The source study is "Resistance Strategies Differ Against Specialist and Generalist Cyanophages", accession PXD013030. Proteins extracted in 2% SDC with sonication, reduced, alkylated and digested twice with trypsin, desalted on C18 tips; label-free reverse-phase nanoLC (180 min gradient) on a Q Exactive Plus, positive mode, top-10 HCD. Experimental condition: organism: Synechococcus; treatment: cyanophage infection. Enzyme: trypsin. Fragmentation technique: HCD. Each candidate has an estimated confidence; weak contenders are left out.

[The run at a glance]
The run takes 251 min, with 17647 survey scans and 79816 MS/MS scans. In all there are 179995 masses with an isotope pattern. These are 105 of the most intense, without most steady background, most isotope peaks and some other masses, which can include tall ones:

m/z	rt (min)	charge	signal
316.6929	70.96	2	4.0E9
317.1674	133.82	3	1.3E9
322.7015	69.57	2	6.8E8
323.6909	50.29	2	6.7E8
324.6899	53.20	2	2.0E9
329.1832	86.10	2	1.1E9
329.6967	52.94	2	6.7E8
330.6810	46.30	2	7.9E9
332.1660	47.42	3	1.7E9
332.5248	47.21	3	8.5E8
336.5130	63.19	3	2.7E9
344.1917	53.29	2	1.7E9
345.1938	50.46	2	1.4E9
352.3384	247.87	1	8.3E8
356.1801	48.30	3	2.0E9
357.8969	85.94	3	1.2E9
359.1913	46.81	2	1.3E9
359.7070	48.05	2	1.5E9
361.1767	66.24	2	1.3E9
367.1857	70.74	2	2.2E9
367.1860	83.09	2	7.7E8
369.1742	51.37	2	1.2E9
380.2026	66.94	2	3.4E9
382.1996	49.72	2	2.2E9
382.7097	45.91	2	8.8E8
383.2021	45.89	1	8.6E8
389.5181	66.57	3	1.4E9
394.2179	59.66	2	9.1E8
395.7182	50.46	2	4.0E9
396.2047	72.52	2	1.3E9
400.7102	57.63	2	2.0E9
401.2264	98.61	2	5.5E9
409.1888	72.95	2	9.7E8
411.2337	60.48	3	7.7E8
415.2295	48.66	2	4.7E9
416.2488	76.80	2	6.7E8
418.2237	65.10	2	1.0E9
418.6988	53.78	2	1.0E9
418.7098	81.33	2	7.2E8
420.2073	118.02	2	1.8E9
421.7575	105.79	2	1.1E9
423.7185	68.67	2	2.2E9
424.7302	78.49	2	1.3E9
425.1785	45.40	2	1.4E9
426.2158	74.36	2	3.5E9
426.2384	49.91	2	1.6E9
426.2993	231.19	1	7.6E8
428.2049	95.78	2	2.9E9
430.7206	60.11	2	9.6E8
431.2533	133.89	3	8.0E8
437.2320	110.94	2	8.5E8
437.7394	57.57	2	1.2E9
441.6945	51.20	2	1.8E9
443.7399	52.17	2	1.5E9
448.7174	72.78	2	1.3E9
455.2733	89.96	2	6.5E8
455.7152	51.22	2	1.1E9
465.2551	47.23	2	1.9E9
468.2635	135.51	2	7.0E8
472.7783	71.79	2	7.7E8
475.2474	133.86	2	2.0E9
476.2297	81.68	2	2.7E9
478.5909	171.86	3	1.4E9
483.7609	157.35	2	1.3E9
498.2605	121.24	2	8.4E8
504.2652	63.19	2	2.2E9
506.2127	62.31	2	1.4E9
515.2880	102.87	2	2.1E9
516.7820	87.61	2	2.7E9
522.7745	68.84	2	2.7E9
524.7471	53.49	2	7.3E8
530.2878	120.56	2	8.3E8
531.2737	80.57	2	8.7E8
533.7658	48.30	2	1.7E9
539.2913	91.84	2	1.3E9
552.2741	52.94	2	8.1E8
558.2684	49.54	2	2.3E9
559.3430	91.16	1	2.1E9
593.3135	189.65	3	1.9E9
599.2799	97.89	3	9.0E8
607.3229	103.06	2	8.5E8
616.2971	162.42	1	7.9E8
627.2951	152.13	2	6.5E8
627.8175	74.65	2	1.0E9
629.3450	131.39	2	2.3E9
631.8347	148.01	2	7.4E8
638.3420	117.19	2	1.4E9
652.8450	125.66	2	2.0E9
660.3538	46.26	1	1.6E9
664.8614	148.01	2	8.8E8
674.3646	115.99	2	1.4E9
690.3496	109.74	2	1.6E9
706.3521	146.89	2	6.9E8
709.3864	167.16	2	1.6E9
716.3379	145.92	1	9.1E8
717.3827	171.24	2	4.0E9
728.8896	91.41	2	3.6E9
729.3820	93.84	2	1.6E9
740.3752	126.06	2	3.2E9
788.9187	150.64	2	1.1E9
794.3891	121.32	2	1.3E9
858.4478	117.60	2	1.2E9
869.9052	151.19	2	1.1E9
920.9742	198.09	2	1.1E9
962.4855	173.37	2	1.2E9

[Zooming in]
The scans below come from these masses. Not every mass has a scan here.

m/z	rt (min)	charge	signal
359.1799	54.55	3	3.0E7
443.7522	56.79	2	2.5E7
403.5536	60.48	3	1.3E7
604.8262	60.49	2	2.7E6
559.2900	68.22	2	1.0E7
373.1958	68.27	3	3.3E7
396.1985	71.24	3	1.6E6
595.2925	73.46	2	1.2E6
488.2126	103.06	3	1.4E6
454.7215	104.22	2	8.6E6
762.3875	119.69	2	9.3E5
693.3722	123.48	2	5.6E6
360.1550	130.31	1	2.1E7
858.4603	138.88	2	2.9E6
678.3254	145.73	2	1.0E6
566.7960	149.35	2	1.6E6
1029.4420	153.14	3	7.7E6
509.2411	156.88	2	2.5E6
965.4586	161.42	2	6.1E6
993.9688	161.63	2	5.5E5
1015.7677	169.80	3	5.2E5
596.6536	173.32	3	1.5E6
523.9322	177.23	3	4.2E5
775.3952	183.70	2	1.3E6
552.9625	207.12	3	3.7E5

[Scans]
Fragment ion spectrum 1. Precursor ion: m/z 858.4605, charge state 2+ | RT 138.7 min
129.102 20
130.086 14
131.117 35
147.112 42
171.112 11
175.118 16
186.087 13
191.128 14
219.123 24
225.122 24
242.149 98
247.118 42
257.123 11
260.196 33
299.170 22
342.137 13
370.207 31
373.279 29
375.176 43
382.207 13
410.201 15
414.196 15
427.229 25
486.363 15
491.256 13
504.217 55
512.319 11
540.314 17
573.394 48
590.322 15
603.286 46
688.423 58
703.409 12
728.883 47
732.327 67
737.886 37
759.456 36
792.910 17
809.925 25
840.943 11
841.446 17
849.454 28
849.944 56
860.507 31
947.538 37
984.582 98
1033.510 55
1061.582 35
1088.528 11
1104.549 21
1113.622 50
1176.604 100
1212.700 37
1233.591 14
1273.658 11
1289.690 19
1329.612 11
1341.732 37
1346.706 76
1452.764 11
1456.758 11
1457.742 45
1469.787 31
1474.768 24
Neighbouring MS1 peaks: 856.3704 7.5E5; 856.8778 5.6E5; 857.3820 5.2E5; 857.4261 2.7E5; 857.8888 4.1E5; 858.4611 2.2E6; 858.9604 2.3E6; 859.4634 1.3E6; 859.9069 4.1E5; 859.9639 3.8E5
Peak assignments:
mz,ion
1176.604,y11
242.149,b2
1346.706,y13
688.423,y6
849.944,precursor-17^2
573.394,y5
728.883,y14-18^2
1457.742,y14-17
147.112,y1
947.538,y9
737.886,y14^2
759.456,y7
1061.582,y10
260.196,y2
860.507,y8
370.207,b3
373.279,y3
849.454,precursor-18^2
427.229,b4
225.122,b2-17
1474.768,y14
299.170,QGI internal
129.102,y1-18
1289.690,y12
540.314,b5
792.910,y15-18^2
486.363,y4
414.196,QGID internal
410.201,b4-17
130.086,y1-17
186.087,QG internal
512.319,a5
257.123,QQ internal
171.112,GI internal
1456.758,y14-18
Best hit: LQQGIDNSTAN(+0.98)SILIK
Probability: 99%

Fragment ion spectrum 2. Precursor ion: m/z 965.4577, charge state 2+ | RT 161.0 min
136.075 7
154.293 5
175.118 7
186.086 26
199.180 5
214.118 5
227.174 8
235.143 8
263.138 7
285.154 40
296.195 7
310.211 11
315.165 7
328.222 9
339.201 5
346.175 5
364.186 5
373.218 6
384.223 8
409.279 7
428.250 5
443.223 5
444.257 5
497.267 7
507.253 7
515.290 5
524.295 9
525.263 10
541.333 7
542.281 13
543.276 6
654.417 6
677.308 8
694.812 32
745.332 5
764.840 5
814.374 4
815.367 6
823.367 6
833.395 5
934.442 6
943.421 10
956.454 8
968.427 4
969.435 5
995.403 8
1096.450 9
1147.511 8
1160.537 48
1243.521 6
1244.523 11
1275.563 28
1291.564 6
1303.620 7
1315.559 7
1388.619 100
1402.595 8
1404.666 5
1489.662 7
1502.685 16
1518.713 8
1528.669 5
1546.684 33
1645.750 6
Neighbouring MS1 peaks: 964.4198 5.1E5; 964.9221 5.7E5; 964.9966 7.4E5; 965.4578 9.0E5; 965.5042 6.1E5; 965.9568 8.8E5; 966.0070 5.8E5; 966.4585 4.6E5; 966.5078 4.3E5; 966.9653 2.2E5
Peak assignments:
mz,ion
285.154,b3
1546.684,y16
694.812,y14^2
186.086,b2
525.263,b6-17
943.421,y9
956.454,precursor-18^2
1147.511,y11
384.223,b4
175.118,y1
136.075,imm. Y
1489.662,y15
1291.564,y13
1645.750,y17
815.367,y7
1528.669,y16-18
745.332,y15^2
764.840,y16-18^2
214.118,NV internal
814.374,y17-18^2
Best hit: ANVVGTPGSGFGASGEGYFR
Probability: 99%

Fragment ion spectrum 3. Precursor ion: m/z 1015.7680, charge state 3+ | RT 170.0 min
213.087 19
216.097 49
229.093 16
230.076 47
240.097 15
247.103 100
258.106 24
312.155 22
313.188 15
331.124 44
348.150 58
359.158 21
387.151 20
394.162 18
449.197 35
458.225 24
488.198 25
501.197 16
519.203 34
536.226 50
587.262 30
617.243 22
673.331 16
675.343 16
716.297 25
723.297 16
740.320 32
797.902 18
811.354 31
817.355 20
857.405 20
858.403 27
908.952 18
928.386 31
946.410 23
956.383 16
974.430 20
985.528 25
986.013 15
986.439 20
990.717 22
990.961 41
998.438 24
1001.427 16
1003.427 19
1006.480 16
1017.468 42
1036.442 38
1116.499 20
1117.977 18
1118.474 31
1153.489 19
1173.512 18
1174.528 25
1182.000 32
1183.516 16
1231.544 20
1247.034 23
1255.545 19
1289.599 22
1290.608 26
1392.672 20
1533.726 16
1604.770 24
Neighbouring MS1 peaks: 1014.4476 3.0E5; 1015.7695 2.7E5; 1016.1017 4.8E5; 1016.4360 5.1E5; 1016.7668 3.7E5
Peak assignments:
mz,ion
247.103,y2
348.150,y3
536.226,y5
216.097,TN internal
230.076,y2-17
331.124,y3-17
1036.442,b19^2
449.197,y4
519.203,y5-17
740.320,y7
1182.000,b22^2
1118.474,b20^2 M+1
928.386,b8-18
811.354,y8
587.262,b5
488.198,TEQE internal
716.297,b6
258.106,EQ internal
458.225,b4
946.410,b8
1247.034,b23-17^2
312.155,b3-18
359.158,TEQ internal
974.430,y9
817.355,b7
1116.499,b10
1231.544,b11
387.151,EQE internal
1003.427,b9
1153.489,b21^2
1255.545,b23^2
1117.977,b20^2
1173.512,b22-17^2
723.297,y7-17
229.093,y2-18
956.383,y18-18^2
240.097,EQ-18 internal
Best hit: VTEQEETEGLDIGEHGM(+15.99)EAYAGFSTTNN
Probability: 99%

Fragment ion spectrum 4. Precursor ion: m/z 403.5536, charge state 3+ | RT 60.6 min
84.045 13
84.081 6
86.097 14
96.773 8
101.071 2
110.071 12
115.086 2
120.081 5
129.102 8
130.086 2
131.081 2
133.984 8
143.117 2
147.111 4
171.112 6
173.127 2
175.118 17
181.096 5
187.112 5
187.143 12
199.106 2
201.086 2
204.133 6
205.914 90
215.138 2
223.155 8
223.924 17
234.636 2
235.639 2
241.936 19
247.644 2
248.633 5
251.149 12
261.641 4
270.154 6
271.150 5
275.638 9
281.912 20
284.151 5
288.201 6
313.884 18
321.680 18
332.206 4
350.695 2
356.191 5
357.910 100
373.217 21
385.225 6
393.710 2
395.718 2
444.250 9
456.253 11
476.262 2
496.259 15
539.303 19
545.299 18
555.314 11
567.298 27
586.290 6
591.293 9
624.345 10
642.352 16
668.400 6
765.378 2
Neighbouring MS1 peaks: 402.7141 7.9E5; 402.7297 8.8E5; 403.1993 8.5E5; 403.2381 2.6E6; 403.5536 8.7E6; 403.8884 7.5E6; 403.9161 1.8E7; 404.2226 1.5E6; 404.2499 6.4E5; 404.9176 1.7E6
Peak assignments:
mz,ion
567.298,b6
373.217,y3
539.303,a6
545.299,y5
321.680,y6^2
175.118,y1
642.352,y6
496.259,b5
84.045,imm. Q-17
624.345,y6-18
444.250,y4
275.638,b6-17^2
187.112,y3^2
284.151,b6^2
356.191,y3-17
248.633,b5^2
271.150,b3
101.071,imm. Q
Best hit: GGRPQAPTAPTR
Probability: 99%

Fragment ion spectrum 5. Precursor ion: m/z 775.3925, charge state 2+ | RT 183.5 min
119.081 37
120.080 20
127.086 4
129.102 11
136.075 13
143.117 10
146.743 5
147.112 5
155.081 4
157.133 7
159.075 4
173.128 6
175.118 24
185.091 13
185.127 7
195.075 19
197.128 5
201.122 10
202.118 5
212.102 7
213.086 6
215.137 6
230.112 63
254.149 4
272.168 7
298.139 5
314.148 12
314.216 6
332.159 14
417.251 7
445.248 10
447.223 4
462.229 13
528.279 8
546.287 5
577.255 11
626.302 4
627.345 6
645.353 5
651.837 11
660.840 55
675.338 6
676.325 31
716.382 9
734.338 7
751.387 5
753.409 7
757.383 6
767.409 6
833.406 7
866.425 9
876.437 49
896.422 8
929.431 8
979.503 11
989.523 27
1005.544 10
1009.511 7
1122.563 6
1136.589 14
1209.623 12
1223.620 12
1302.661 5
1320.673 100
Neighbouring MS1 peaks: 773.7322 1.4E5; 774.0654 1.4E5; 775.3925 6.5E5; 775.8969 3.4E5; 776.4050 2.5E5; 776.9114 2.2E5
Peak assignments:
mz,ion
1320.673,y12
230.112,b2
660.840,y12^2
876.437,y8
676.325,y6
989.523,y9
175.118,y1
120.080,imm. F
332.159,PSF internal
1136.589,y10
462.229,y4
185.091,PS internal
1223.620,y11
314.148,PSF-18 internal
577.255,y5
651.837,y12-18^2
201.122,TV internal
212.102,b2-18
215.137,LT internal
173.128,TV-28 internal
757.383,b7-18
213.086,b2-17
546.287,PSFLT internal
202.118,a2
197.128,LT-18 internal
1302.661,y12-18
159.075,SA internal
Best hit: TQPSFLTVVDSAER
Probability: 99%

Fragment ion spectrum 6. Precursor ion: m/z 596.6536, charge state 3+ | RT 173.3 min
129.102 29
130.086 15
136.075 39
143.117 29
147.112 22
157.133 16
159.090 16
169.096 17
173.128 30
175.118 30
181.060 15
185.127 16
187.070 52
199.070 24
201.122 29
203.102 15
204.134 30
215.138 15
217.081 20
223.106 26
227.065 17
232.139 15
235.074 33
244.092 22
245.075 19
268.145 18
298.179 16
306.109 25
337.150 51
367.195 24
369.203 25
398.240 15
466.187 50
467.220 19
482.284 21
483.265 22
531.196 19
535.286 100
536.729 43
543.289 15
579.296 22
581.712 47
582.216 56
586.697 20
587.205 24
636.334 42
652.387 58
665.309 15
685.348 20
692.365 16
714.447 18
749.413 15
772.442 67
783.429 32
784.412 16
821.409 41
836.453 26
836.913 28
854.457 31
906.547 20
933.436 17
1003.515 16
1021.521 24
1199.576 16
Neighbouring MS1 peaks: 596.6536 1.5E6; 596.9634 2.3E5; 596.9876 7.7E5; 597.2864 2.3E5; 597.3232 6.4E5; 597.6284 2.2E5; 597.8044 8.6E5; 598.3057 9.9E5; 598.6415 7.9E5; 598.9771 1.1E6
Peak assignments:
mz,ion
535.286,y5
772.442,y14^2
636.334,y6
821.409,b7-18
136.075,imm. Y
204.134,y2
129.102,y1-18
836.453,y8
1021.521,b9-18
367.195,y3
147.112,y1
217.081,a2
245.075,b2
268.145,y5^2
227.065,b2-18
692.365,b6-18
130.086,y1-17
749.413,y7
Best hit: EDPVRLELSLTPAYGK
Probability: 99%

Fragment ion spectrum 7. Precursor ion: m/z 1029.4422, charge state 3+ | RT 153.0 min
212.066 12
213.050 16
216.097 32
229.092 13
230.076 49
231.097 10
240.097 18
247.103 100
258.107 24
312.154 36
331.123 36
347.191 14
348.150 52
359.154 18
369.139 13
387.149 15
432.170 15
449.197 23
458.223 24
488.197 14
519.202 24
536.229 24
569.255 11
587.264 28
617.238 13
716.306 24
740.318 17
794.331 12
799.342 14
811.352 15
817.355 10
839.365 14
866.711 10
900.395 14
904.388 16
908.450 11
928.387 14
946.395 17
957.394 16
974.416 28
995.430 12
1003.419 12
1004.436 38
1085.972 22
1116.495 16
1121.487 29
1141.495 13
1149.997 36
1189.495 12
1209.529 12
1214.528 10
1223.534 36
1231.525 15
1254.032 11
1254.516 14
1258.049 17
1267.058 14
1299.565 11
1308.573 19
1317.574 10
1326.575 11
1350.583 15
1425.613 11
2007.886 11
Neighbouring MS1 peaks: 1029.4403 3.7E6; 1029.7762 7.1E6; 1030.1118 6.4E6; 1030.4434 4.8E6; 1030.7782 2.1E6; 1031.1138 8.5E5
Peak assignments: -
Best hit: no reliable match

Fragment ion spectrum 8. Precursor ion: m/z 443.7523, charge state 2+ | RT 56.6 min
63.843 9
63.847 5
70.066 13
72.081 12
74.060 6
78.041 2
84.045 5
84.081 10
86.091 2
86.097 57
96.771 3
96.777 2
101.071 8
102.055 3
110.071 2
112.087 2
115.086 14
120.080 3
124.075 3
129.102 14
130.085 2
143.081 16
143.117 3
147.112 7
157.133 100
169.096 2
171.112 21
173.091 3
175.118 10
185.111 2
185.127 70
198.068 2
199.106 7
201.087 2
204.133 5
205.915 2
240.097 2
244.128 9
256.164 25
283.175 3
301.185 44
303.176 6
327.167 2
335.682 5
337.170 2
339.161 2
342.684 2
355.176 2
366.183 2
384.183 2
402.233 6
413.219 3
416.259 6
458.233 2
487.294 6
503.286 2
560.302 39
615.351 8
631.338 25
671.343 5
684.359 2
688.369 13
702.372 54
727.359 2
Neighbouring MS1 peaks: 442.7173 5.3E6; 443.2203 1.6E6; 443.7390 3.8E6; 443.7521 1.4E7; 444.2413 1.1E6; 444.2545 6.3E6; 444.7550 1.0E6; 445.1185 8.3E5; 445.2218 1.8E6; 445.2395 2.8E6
Peak assignments:
mz,ion
157.133,a2
185.127,b2
86.097,imm. L/I
702.372,y8
301.185,y3
560.302,y6
631.338,y7
256.164,b3
171.112,TP-28 internal
143.081,AA internal
115.086,AA-28 internal
129.102,y1-18
70.066,imm. P
84.081,imm. K-17
199.106,TP internal
147.112,y1
74.060,imm. T
402.233,y4
204.133,y2
283.175,y3-18
684.359,y8-18
342.684,y8-18^2
130.085,y1-17
Best hit: ALAAGTTPGK
Probability: 99%

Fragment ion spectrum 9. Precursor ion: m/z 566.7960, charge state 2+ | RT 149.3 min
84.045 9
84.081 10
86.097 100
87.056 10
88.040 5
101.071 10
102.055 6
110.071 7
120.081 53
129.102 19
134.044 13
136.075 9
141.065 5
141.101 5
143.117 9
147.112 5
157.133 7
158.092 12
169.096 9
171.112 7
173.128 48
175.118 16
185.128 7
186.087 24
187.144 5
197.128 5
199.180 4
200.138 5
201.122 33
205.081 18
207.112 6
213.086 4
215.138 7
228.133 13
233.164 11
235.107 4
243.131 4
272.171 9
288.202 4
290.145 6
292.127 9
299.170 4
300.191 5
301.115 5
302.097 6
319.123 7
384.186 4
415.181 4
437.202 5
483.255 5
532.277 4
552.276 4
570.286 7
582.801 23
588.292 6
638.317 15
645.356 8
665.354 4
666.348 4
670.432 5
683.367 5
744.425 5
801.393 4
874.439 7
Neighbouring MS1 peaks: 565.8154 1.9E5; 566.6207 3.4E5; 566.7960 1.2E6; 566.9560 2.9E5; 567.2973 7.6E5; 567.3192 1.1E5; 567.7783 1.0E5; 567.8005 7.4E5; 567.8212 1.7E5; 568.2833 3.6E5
Peak assignments:
mz,ion
86.097,imm. L/I
173.128,a2
201.122,b2
205.081,y2
134.044,y1
87.056,imm. N
319.123,y3
570.286,b6-18
588.292,b6
302.097,y3-17
483.255,b5-18
300.191,b3
88.040,imm. D
683.367,b7-18
301.115,y3-18
415.181,y4-17
299.170,INA internal
Best hit: SIVSNSIINAD
Probability: 99%

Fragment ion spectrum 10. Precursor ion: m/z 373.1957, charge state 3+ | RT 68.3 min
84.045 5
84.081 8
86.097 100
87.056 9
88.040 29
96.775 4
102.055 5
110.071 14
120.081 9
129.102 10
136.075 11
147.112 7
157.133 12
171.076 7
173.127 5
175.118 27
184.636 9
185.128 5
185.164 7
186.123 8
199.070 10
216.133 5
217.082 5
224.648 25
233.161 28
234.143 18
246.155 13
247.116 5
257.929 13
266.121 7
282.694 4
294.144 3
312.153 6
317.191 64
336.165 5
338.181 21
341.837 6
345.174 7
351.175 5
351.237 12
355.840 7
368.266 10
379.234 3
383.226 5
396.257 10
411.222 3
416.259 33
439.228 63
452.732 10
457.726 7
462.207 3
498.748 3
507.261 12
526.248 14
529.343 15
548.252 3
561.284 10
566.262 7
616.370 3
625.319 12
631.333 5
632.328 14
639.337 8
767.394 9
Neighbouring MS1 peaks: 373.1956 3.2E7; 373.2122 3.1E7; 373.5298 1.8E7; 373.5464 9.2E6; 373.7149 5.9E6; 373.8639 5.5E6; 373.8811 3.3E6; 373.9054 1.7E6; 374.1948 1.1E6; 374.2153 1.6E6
Peak assignments:
mz,ion
86.097,imm. L/I
439.228,y3
175.118,y1
338.181,y2
110.071,imm. H
136.075,imm. Y
452.732,y7^2
87.056,a1
767.394,y6
186.123,a2
639.337,y5
566.262,b5
351.175,b3
84.045,imm. Q-17
462.207,b4-17
548.252,b5-18
Best hit: NVHQSLTYR
Probability: 99%

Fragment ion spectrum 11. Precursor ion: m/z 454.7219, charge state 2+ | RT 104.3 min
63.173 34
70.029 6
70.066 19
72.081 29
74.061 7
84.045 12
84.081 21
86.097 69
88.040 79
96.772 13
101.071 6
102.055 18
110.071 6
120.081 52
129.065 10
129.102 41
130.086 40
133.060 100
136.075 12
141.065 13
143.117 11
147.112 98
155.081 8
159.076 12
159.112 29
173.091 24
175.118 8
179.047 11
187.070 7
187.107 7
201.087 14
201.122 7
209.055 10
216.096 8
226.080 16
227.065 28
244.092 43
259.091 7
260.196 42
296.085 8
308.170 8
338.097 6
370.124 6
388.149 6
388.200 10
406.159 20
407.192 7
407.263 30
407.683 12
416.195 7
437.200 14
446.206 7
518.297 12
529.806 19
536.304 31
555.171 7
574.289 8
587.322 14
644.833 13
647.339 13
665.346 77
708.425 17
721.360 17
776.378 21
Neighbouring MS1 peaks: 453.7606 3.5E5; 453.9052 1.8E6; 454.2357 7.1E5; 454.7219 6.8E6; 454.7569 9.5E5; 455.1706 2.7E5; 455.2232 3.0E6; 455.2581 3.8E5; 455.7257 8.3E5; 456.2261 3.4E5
Peak assignments:
mz,ion
147.112,y1
88.040,a1
665.346,y5
86.097,imm. L/I
120.081,imm. F
244.092,b2
260.196,y2
129.102,y1-18
130.086,y1-17
536.304,y4
407.263,y3
227.065,b2-17
776.378,y6-17
84.081,imm. K-17
406.159,EEF internal
102.055,imm. E
226.080,b2-18
647.339,y5-18
84.045,imm. E-18
518.297,y4-18
388.200,y6-18^2
216.096,a2
259.091,EE internal
446.206,precursor-17^2
388.149,EEF-18 internal
101.071,imm. Q
Best hit: DQEEFLK
Probability: 99%

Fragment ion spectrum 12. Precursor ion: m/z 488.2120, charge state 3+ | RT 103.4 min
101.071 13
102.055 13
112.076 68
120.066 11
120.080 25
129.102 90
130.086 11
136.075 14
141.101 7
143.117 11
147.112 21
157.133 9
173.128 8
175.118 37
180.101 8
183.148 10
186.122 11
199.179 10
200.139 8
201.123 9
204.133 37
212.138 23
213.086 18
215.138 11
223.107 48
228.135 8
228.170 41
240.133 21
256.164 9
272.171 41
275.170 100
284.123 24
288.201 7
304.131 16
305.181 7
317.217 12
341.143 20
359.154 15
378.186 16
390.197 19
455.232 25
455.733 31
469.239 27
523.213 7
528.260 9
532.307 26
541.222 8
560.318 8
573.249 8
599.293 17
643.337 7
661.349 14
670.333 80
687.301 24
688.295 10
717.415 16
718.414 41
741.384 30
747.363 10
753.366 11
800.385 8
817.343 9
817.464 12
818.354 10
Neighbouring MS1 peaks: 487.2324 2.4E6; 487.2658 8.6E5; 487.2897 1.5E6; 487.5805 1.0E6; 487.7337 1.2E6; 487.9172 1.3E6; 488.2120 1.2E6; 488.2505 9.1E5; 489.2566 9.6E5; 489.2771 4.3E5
Peak assignments: -
Best hit: unassigned

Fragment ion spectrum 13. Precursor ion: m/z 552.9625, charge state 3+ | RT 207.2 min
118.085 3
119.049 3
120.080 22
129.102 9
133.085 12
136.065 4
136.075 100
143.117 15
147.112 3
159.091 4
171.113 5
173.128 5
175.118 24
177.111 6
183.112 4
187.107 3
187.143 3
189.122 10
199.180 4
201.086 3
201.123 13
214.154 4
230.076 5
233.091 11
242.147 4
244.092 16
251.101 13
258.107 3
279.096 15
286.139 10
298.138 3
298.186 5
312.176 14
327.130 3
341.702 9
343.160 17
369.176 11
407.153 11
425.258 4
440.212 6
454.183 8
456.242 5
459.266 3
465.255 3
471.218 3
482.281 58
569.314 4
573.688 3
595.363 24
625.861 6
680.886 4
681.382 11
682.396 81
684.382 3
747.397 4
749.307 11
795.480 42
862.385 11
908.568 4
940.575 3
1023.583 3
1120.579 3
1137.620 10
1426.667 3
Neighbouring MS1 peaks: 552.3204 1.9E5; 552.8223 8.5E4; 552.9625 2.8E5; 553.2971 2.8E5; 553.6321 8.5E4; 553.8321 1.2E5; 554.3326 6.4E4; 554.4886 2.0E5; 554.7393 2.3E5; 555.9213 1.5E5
Peak assignments:
mz,ion
136.075,imm. Y
682.396,y6
482.281,y4
795.480,y7
175.118,y1
595.363,y5
343.160,LND internal
244.092,DQ internal
143.117,LG-28 internal
279.096,b2
312.176,y2
201.123,LS internal
251.101,a2
749.307,b6
407.153,b3
681.382,y12-17^2
862.385,b7
1137.620,y10
341.702,y6^2
625.861,y11^2
230.076,ND internal
173.128,LS-28 internal
171.113,LG internal
298.186,y5^2
456.242,LNDL internal
908.568,y8
569.314,y10^2
747.397,y13^2
680.886,y12-18^2
425.258,y3
242.147,QL internal
214.154,QL-28 internal
183.112,LS-18 internal
471.218,DQLN internal
465.255,y4-17
1023.583,y9
Best hit: YDQLNDLLSLGLHR
Probability: 99%

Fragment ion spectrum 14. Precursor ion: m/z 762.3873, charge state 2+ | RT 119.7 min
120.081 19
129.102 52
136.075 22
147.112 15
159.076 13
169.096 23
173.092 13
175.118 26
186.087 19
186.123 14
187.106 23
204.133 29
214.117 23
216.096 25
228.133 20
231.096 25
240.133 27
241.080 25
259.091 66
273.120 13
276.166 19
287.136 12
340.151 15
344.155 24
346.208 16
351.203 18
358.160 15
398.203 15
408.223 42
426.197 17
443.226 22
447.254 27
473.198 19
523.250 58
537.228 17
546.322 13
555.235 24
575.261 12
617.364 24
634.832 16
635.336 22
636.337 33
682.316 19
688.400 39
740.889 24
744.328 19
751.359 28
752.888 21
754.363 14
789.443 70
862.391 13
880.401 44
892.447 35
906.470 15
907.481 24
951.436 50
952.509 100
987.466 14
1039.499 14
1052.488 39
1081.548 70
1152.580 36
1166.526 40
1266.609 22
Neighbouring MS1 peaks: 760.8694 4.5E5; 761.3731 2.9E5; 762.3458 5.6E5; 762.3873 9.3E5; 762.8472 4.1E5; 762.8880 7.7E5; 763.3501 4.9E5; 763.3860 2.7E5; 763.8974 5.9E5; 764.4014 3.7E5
Peak assignments:
mz,ion
952.509,y10
1081.548,y11
789.443,y9
129.102,y1-18
688.400,y8
1152.580,y12
240.133,b3-18
447.254,y5
617.364,y7
555.235,b6-17
344.155,SANA internal
187.106,b2
169.096,b2-18
443.226,b5
136.075,imm. Y
1266.609,y13
426.197,b5-17
346.208,y4
147.112,y1
546.322,y6
273.120,SAN internal
Best hit: VSANAEYTAAVTGAAK
Probability: 99%

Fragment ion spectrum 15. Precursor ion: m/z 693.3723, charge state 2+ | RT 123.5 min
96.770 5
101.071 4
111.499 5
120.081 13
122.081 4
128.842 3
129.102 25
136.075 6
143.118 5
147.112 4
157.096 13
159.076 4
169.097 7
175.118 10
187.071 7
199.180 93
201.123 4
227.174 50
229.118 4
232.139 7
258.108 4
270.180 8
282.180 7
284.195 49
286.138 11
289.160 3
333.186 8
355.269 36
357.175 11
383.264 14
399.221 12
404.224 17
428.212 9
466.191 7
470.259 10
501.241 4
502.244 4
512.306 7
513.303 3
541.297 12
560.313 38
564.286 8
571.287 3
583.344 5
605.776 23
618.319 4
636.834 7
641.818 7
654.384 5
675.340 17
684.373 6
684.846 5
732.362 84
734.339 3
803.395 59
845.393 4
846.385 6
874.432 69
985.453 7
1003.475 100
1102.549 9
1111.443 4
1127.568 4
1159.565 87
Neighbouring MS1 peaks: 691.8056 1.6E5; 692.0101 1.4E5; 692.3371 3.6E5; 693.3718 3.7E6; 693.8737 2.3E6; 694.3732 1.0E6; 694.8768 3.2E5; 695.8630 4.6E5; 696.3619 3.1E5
Peak assignments:
mz,ion
1003.475,y11
199.180,a2
1159.565,y13
732.362,y8
874.432,y10
803.395,y9
227.174,b2
284.195,b3
560.313,y6
355.269,a4
129.102,GV-28 internal
675.340,y7
404.224,y4
383.264,b4
157.096,GV internal
399.221,IGVE internal
286.138,GVE internal
357.175,GVEA internal
175.118,y1
1102.549,y12
270.180,IGV internal
333.186,y3
232.139,y2
512.306,b5
636.834,y14^2
654.384,b7
583.344,b6
201.123,VE-28 internal
502.244,y11^2
229.118,VE internal
159.076,TG internal
Best hit: LIGVEAAGDGVATGR
Probability: 99%

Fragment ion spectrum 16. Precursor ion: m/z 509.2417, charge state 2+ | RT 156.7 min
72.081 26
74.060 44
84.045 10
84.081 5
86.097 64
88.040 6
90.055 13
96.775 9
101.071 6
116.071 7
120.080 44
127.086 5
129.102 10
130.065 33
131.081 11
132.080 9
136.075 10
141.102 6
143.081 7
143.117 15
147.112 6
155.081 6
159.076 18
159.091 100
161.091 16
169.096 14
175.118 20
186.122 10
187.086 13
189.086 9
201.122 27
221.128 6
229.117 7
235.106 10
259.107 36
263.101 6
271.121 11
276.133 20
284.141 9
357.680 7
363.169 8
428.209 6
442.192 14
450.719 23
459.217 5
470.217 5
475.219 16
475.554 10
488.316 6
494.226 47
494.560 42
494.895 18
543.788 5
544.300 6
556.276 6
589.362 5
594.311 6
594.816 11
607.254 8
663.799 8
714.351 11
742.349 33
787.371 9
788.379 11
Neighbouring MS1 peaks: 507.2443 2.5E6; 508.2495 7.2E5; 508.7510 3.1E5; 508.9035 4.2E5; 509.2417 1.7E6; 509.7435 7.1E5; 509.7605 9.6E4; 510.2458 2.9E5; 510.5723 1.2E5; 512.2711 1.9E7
Peak assignments:
mz,ion
159.091,imm. W
74.060,a1
742.349,b6
276.133,y2
159.076,b2
442.192,b4-17
90.055,y1
131.081,a2
714.351,a6
363.169,b6-17^2
88.040,imm. D
556.276,b5
459.217,b4
470.217,PWW internal
Best hit: TGDK(+57.02)PWWA
Probability: 35%
Alternative assignments: (+57.02)-TGDKPWWA (prob. 25%); TGD(+57.02)KPWWA (prob. 10%)
Positional isomers that this scan does not fully resolve.

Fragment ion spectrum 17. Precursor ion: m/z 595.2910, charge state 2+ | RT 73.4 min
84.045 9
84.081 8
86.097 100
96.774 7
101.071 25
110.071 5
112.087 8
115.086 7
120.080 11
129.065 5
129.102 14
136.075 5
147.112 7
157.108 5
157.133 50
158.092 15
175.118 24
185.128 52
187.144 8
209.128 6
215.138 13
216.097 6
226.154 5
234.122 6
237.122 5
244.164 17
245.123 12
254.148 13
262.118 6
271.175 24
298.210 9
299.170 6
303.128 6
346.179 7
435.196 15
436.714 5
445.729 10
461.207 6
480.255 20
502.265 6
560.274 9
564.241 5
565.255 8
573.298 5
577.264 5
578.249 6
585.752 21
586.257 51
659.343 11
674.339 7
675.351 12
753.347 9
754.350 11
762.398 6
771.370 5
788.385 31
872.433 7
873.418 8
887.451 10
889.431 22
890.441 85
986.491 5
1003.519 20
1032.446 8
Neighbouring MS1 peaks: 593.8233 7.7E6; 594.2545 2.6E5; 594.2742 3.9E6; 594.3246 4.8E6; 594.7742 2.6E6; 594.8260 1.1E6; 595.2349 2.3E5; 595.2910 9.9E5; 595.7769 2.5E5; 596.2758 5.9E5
Peak assignments:
mz,ion
788.385,y7
101.071,imm. Q
175.118,y1
158.092,y1-17
659.343,y6
887.451,y8
84.045,imm. E-18
560.274,y5
112.087,imm. R-17
346.179,y3
303.128,b3
461.207,y4
157.108,y1-18
Best hit: SSQVEVVDGNR
Probability: 90%

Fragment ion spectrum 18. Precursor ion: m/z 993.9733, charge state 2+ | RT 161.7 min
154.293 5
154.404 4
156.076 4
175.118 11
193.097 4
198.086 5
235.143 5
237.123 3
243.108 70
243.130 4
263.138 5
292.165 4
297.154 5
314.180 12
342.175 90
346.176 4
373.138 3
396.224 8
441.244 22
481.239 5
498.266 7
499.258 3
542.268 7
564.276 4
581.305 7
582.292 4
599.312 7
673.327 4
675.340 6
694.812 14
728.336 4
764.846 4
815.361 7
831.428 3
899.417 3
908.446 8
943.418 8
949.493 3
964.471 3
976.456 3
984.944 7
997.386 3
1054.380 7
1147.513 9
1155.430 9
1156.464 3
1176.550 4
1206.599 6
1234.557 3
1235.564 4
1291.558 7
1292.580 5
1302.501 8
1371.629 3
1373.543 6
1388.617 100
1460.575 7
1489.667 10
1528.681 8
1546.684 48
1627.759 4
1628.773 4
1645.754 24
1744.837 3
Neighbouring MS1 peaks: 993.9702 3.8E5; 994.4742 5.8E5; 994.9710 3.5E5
Against scan 2, the neutral mass is about 57.03 Da heavier. Recurring here: that scan's y7, y9, y11, y13, y14^2, y15, y16 and y17. Moved by the same mass: scan 2's b4 to 441.244.
Peak assignments:
mz,ion
1388.617,y14
342.175,b3
243.108,b2
1546.684,y16
1645.754,y17
441.244,b4
694.812,y14^2
314.180,a3
175.118,y1
1489.667,y15
1147.513,y11
943.418,y9
1528.681,y16-18
581.305,b6-18
599.312,b6
815.361,y7
542.268,y4
1291.558,y13
498.266,b5
481.239,b5-17
764.846,y16-18^2
728.336,y6
Best hit: (+57.02)-ANVVGTPGSGFGASGEGYFR
Probability: 70%

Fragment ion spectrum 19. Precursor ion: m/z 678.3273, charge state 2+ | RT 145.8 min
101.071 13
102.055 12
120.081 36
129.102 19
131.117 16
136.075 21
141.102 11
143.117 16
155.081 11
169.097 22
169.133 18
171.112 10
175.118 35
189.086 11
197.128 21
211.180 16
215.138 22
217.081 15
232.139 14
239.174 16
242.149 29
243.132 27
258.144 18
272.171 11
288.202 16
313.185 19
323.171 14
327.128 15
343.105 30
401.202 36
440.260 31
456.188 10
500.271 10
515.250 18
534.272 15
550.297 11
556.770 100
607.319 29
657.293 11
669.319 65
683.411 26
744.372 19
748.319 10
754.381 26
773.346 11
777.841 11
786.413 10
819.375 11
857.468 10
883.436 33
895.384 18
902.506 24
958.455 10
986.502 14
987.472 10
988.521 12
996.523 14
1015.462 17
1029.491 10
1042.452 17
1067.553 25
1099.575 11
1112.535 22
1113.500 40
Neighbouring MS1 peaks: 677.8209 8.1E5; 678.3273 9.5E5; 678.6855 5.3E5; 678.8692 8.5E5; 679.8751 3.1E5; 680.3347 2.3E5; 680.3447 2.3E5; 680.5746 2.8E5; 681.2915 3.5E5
Peak assignments:
mz,ion
669.319,precursor-18^2
175.118,y1
883.436,y8
440.260,y4
343.105,b3-17
1067.553,y10
996.523,y9
101.071,a1
102.055,imm. E
272.171,y2
456.188,b4-17
Best hit: QC(+57.02)ALEAGWPAPR
Probability: 99%

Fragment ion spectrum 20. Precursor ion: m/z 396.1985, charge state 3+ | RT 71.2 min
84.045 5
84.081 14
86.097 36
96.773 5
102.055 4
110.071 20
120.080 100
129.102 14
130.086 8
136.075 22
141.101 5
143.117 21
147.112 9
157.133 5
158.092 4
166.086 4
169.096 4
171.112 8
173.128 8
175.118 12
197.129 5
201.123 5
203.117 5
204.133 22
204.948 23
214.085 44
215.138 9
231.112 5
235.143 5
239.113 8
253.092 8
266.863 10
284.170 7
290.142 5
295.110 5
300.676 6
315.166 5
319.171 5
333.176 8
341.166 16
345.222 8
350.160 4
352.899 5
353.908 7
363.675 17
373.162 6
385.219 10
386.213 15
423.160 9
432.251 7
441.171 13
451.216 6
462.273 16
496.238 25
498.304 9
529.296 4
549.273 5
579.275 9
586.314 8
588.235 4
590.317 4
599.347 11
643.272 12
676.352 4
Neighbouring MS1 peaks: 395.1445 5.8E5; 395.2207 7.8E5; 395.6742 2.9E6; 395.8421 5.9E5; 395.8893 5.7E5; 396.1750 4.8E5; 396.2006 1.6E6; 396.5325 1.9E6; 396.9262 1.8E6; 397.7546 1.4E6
Peak assignments:
mz,ion
120.080,imm. F
86.097,imm. L/I
110.071,imm. H
129.102,y1-18
84.081,imm. K-17
441.171,b4
599.347,y5
385.219,y3
423.160,b4-18
147.112,y1
498.304,y4
253.092,b2
130.086,y1-17
284.170,y2
588.235,b5
Best hit: HDSTFTLTHK
Probability: 99%

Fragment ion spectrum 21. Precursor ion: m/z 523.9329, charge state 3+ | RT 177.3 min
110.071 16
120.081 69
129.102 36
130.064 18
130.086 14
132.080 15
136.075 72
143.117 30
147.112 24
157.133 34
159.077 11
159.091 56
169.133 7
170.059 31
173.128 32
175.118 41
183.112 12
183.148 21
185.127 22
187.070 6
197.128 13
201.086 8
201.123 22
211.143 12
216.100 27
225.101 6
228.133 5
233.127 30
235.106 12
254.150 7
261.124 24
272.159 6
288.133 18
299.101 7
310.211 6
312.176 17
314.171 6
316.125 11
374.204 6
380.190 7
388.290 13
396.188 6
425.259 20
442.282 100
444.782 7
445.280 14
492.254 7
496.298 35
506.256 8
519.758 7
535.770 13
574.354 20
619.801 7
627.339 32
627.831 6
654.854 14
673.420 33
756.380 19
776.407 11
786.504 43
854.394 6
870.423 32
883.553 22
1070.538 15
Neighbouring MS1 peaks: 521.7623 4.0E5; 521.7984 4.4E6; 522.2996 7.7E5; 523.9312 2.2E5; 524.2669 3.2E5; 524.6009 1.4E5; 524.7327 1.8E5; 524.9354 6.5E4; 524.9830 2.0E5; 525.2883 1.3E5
Peak assignments:
mz,ion
159.091,imm. W
175.118,y1
496.298,y4
627.339,y5
870.423,y7
425.259,y3
756.380,y6
288.133,a2
312.176,y2
110.071,imm. H
1070.538,y9
535.770,y9^2
316.125,b2
254.150,ALS-18 internal
492.254,y8^2
272.159,ALS internal
627.831,y11^2
314.171,y5^2
Best hit: WEALSLNEMALHR
Probability: 99%

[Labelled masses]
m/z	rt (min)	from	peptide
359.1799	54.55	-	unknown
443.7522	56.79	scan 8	ALAAGTTPGK
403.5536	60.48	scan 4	GGRPQAPTAPTR
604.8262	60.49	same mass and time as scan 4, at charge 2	GGRPQAPTAPTR
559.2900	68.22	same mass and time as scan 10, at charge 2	NVHQSLTYR
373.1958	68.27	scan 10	NVHQSLTYR
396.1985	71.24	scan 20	HDSTFTLTHK
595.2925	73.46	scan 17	SSQVEVVDGNR
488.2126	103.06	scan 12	unknown
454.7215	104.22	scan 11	DQEEFLK
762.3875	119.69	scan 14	VSANAEYTAAVTGAAK
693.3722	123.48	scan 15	LIGVEAAGDGVATGR
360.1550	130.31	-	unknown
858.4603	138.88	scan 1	LQQGIDNSTAN(+0.98)SILIK
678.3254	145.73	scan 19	QC(+57.02)ALEAGWPAPR
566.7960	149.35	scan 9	SIVSNSIINAD
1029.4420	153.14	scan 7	unknown
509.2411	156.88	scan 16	TGDK(+57.02)PWWA (only a guess)
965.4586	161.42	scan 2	ANVVGTPGSGFGASGEGYFR
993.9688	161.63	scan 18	(+57.02)-ANVVGTPGSGFGASGEGYFR (uncertain)
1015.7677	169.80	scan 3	VTEQEETEGLDIGEHGM(+15.99)EAYAGFSTTNN
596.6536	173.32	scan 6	EDPVRLELSLTPAYGK
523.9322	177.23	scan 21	WEALSLNEMALHR
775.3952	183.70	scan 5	TQPSFLTVVDSAER
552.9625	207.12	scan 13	YDQLNDLLSLGLHR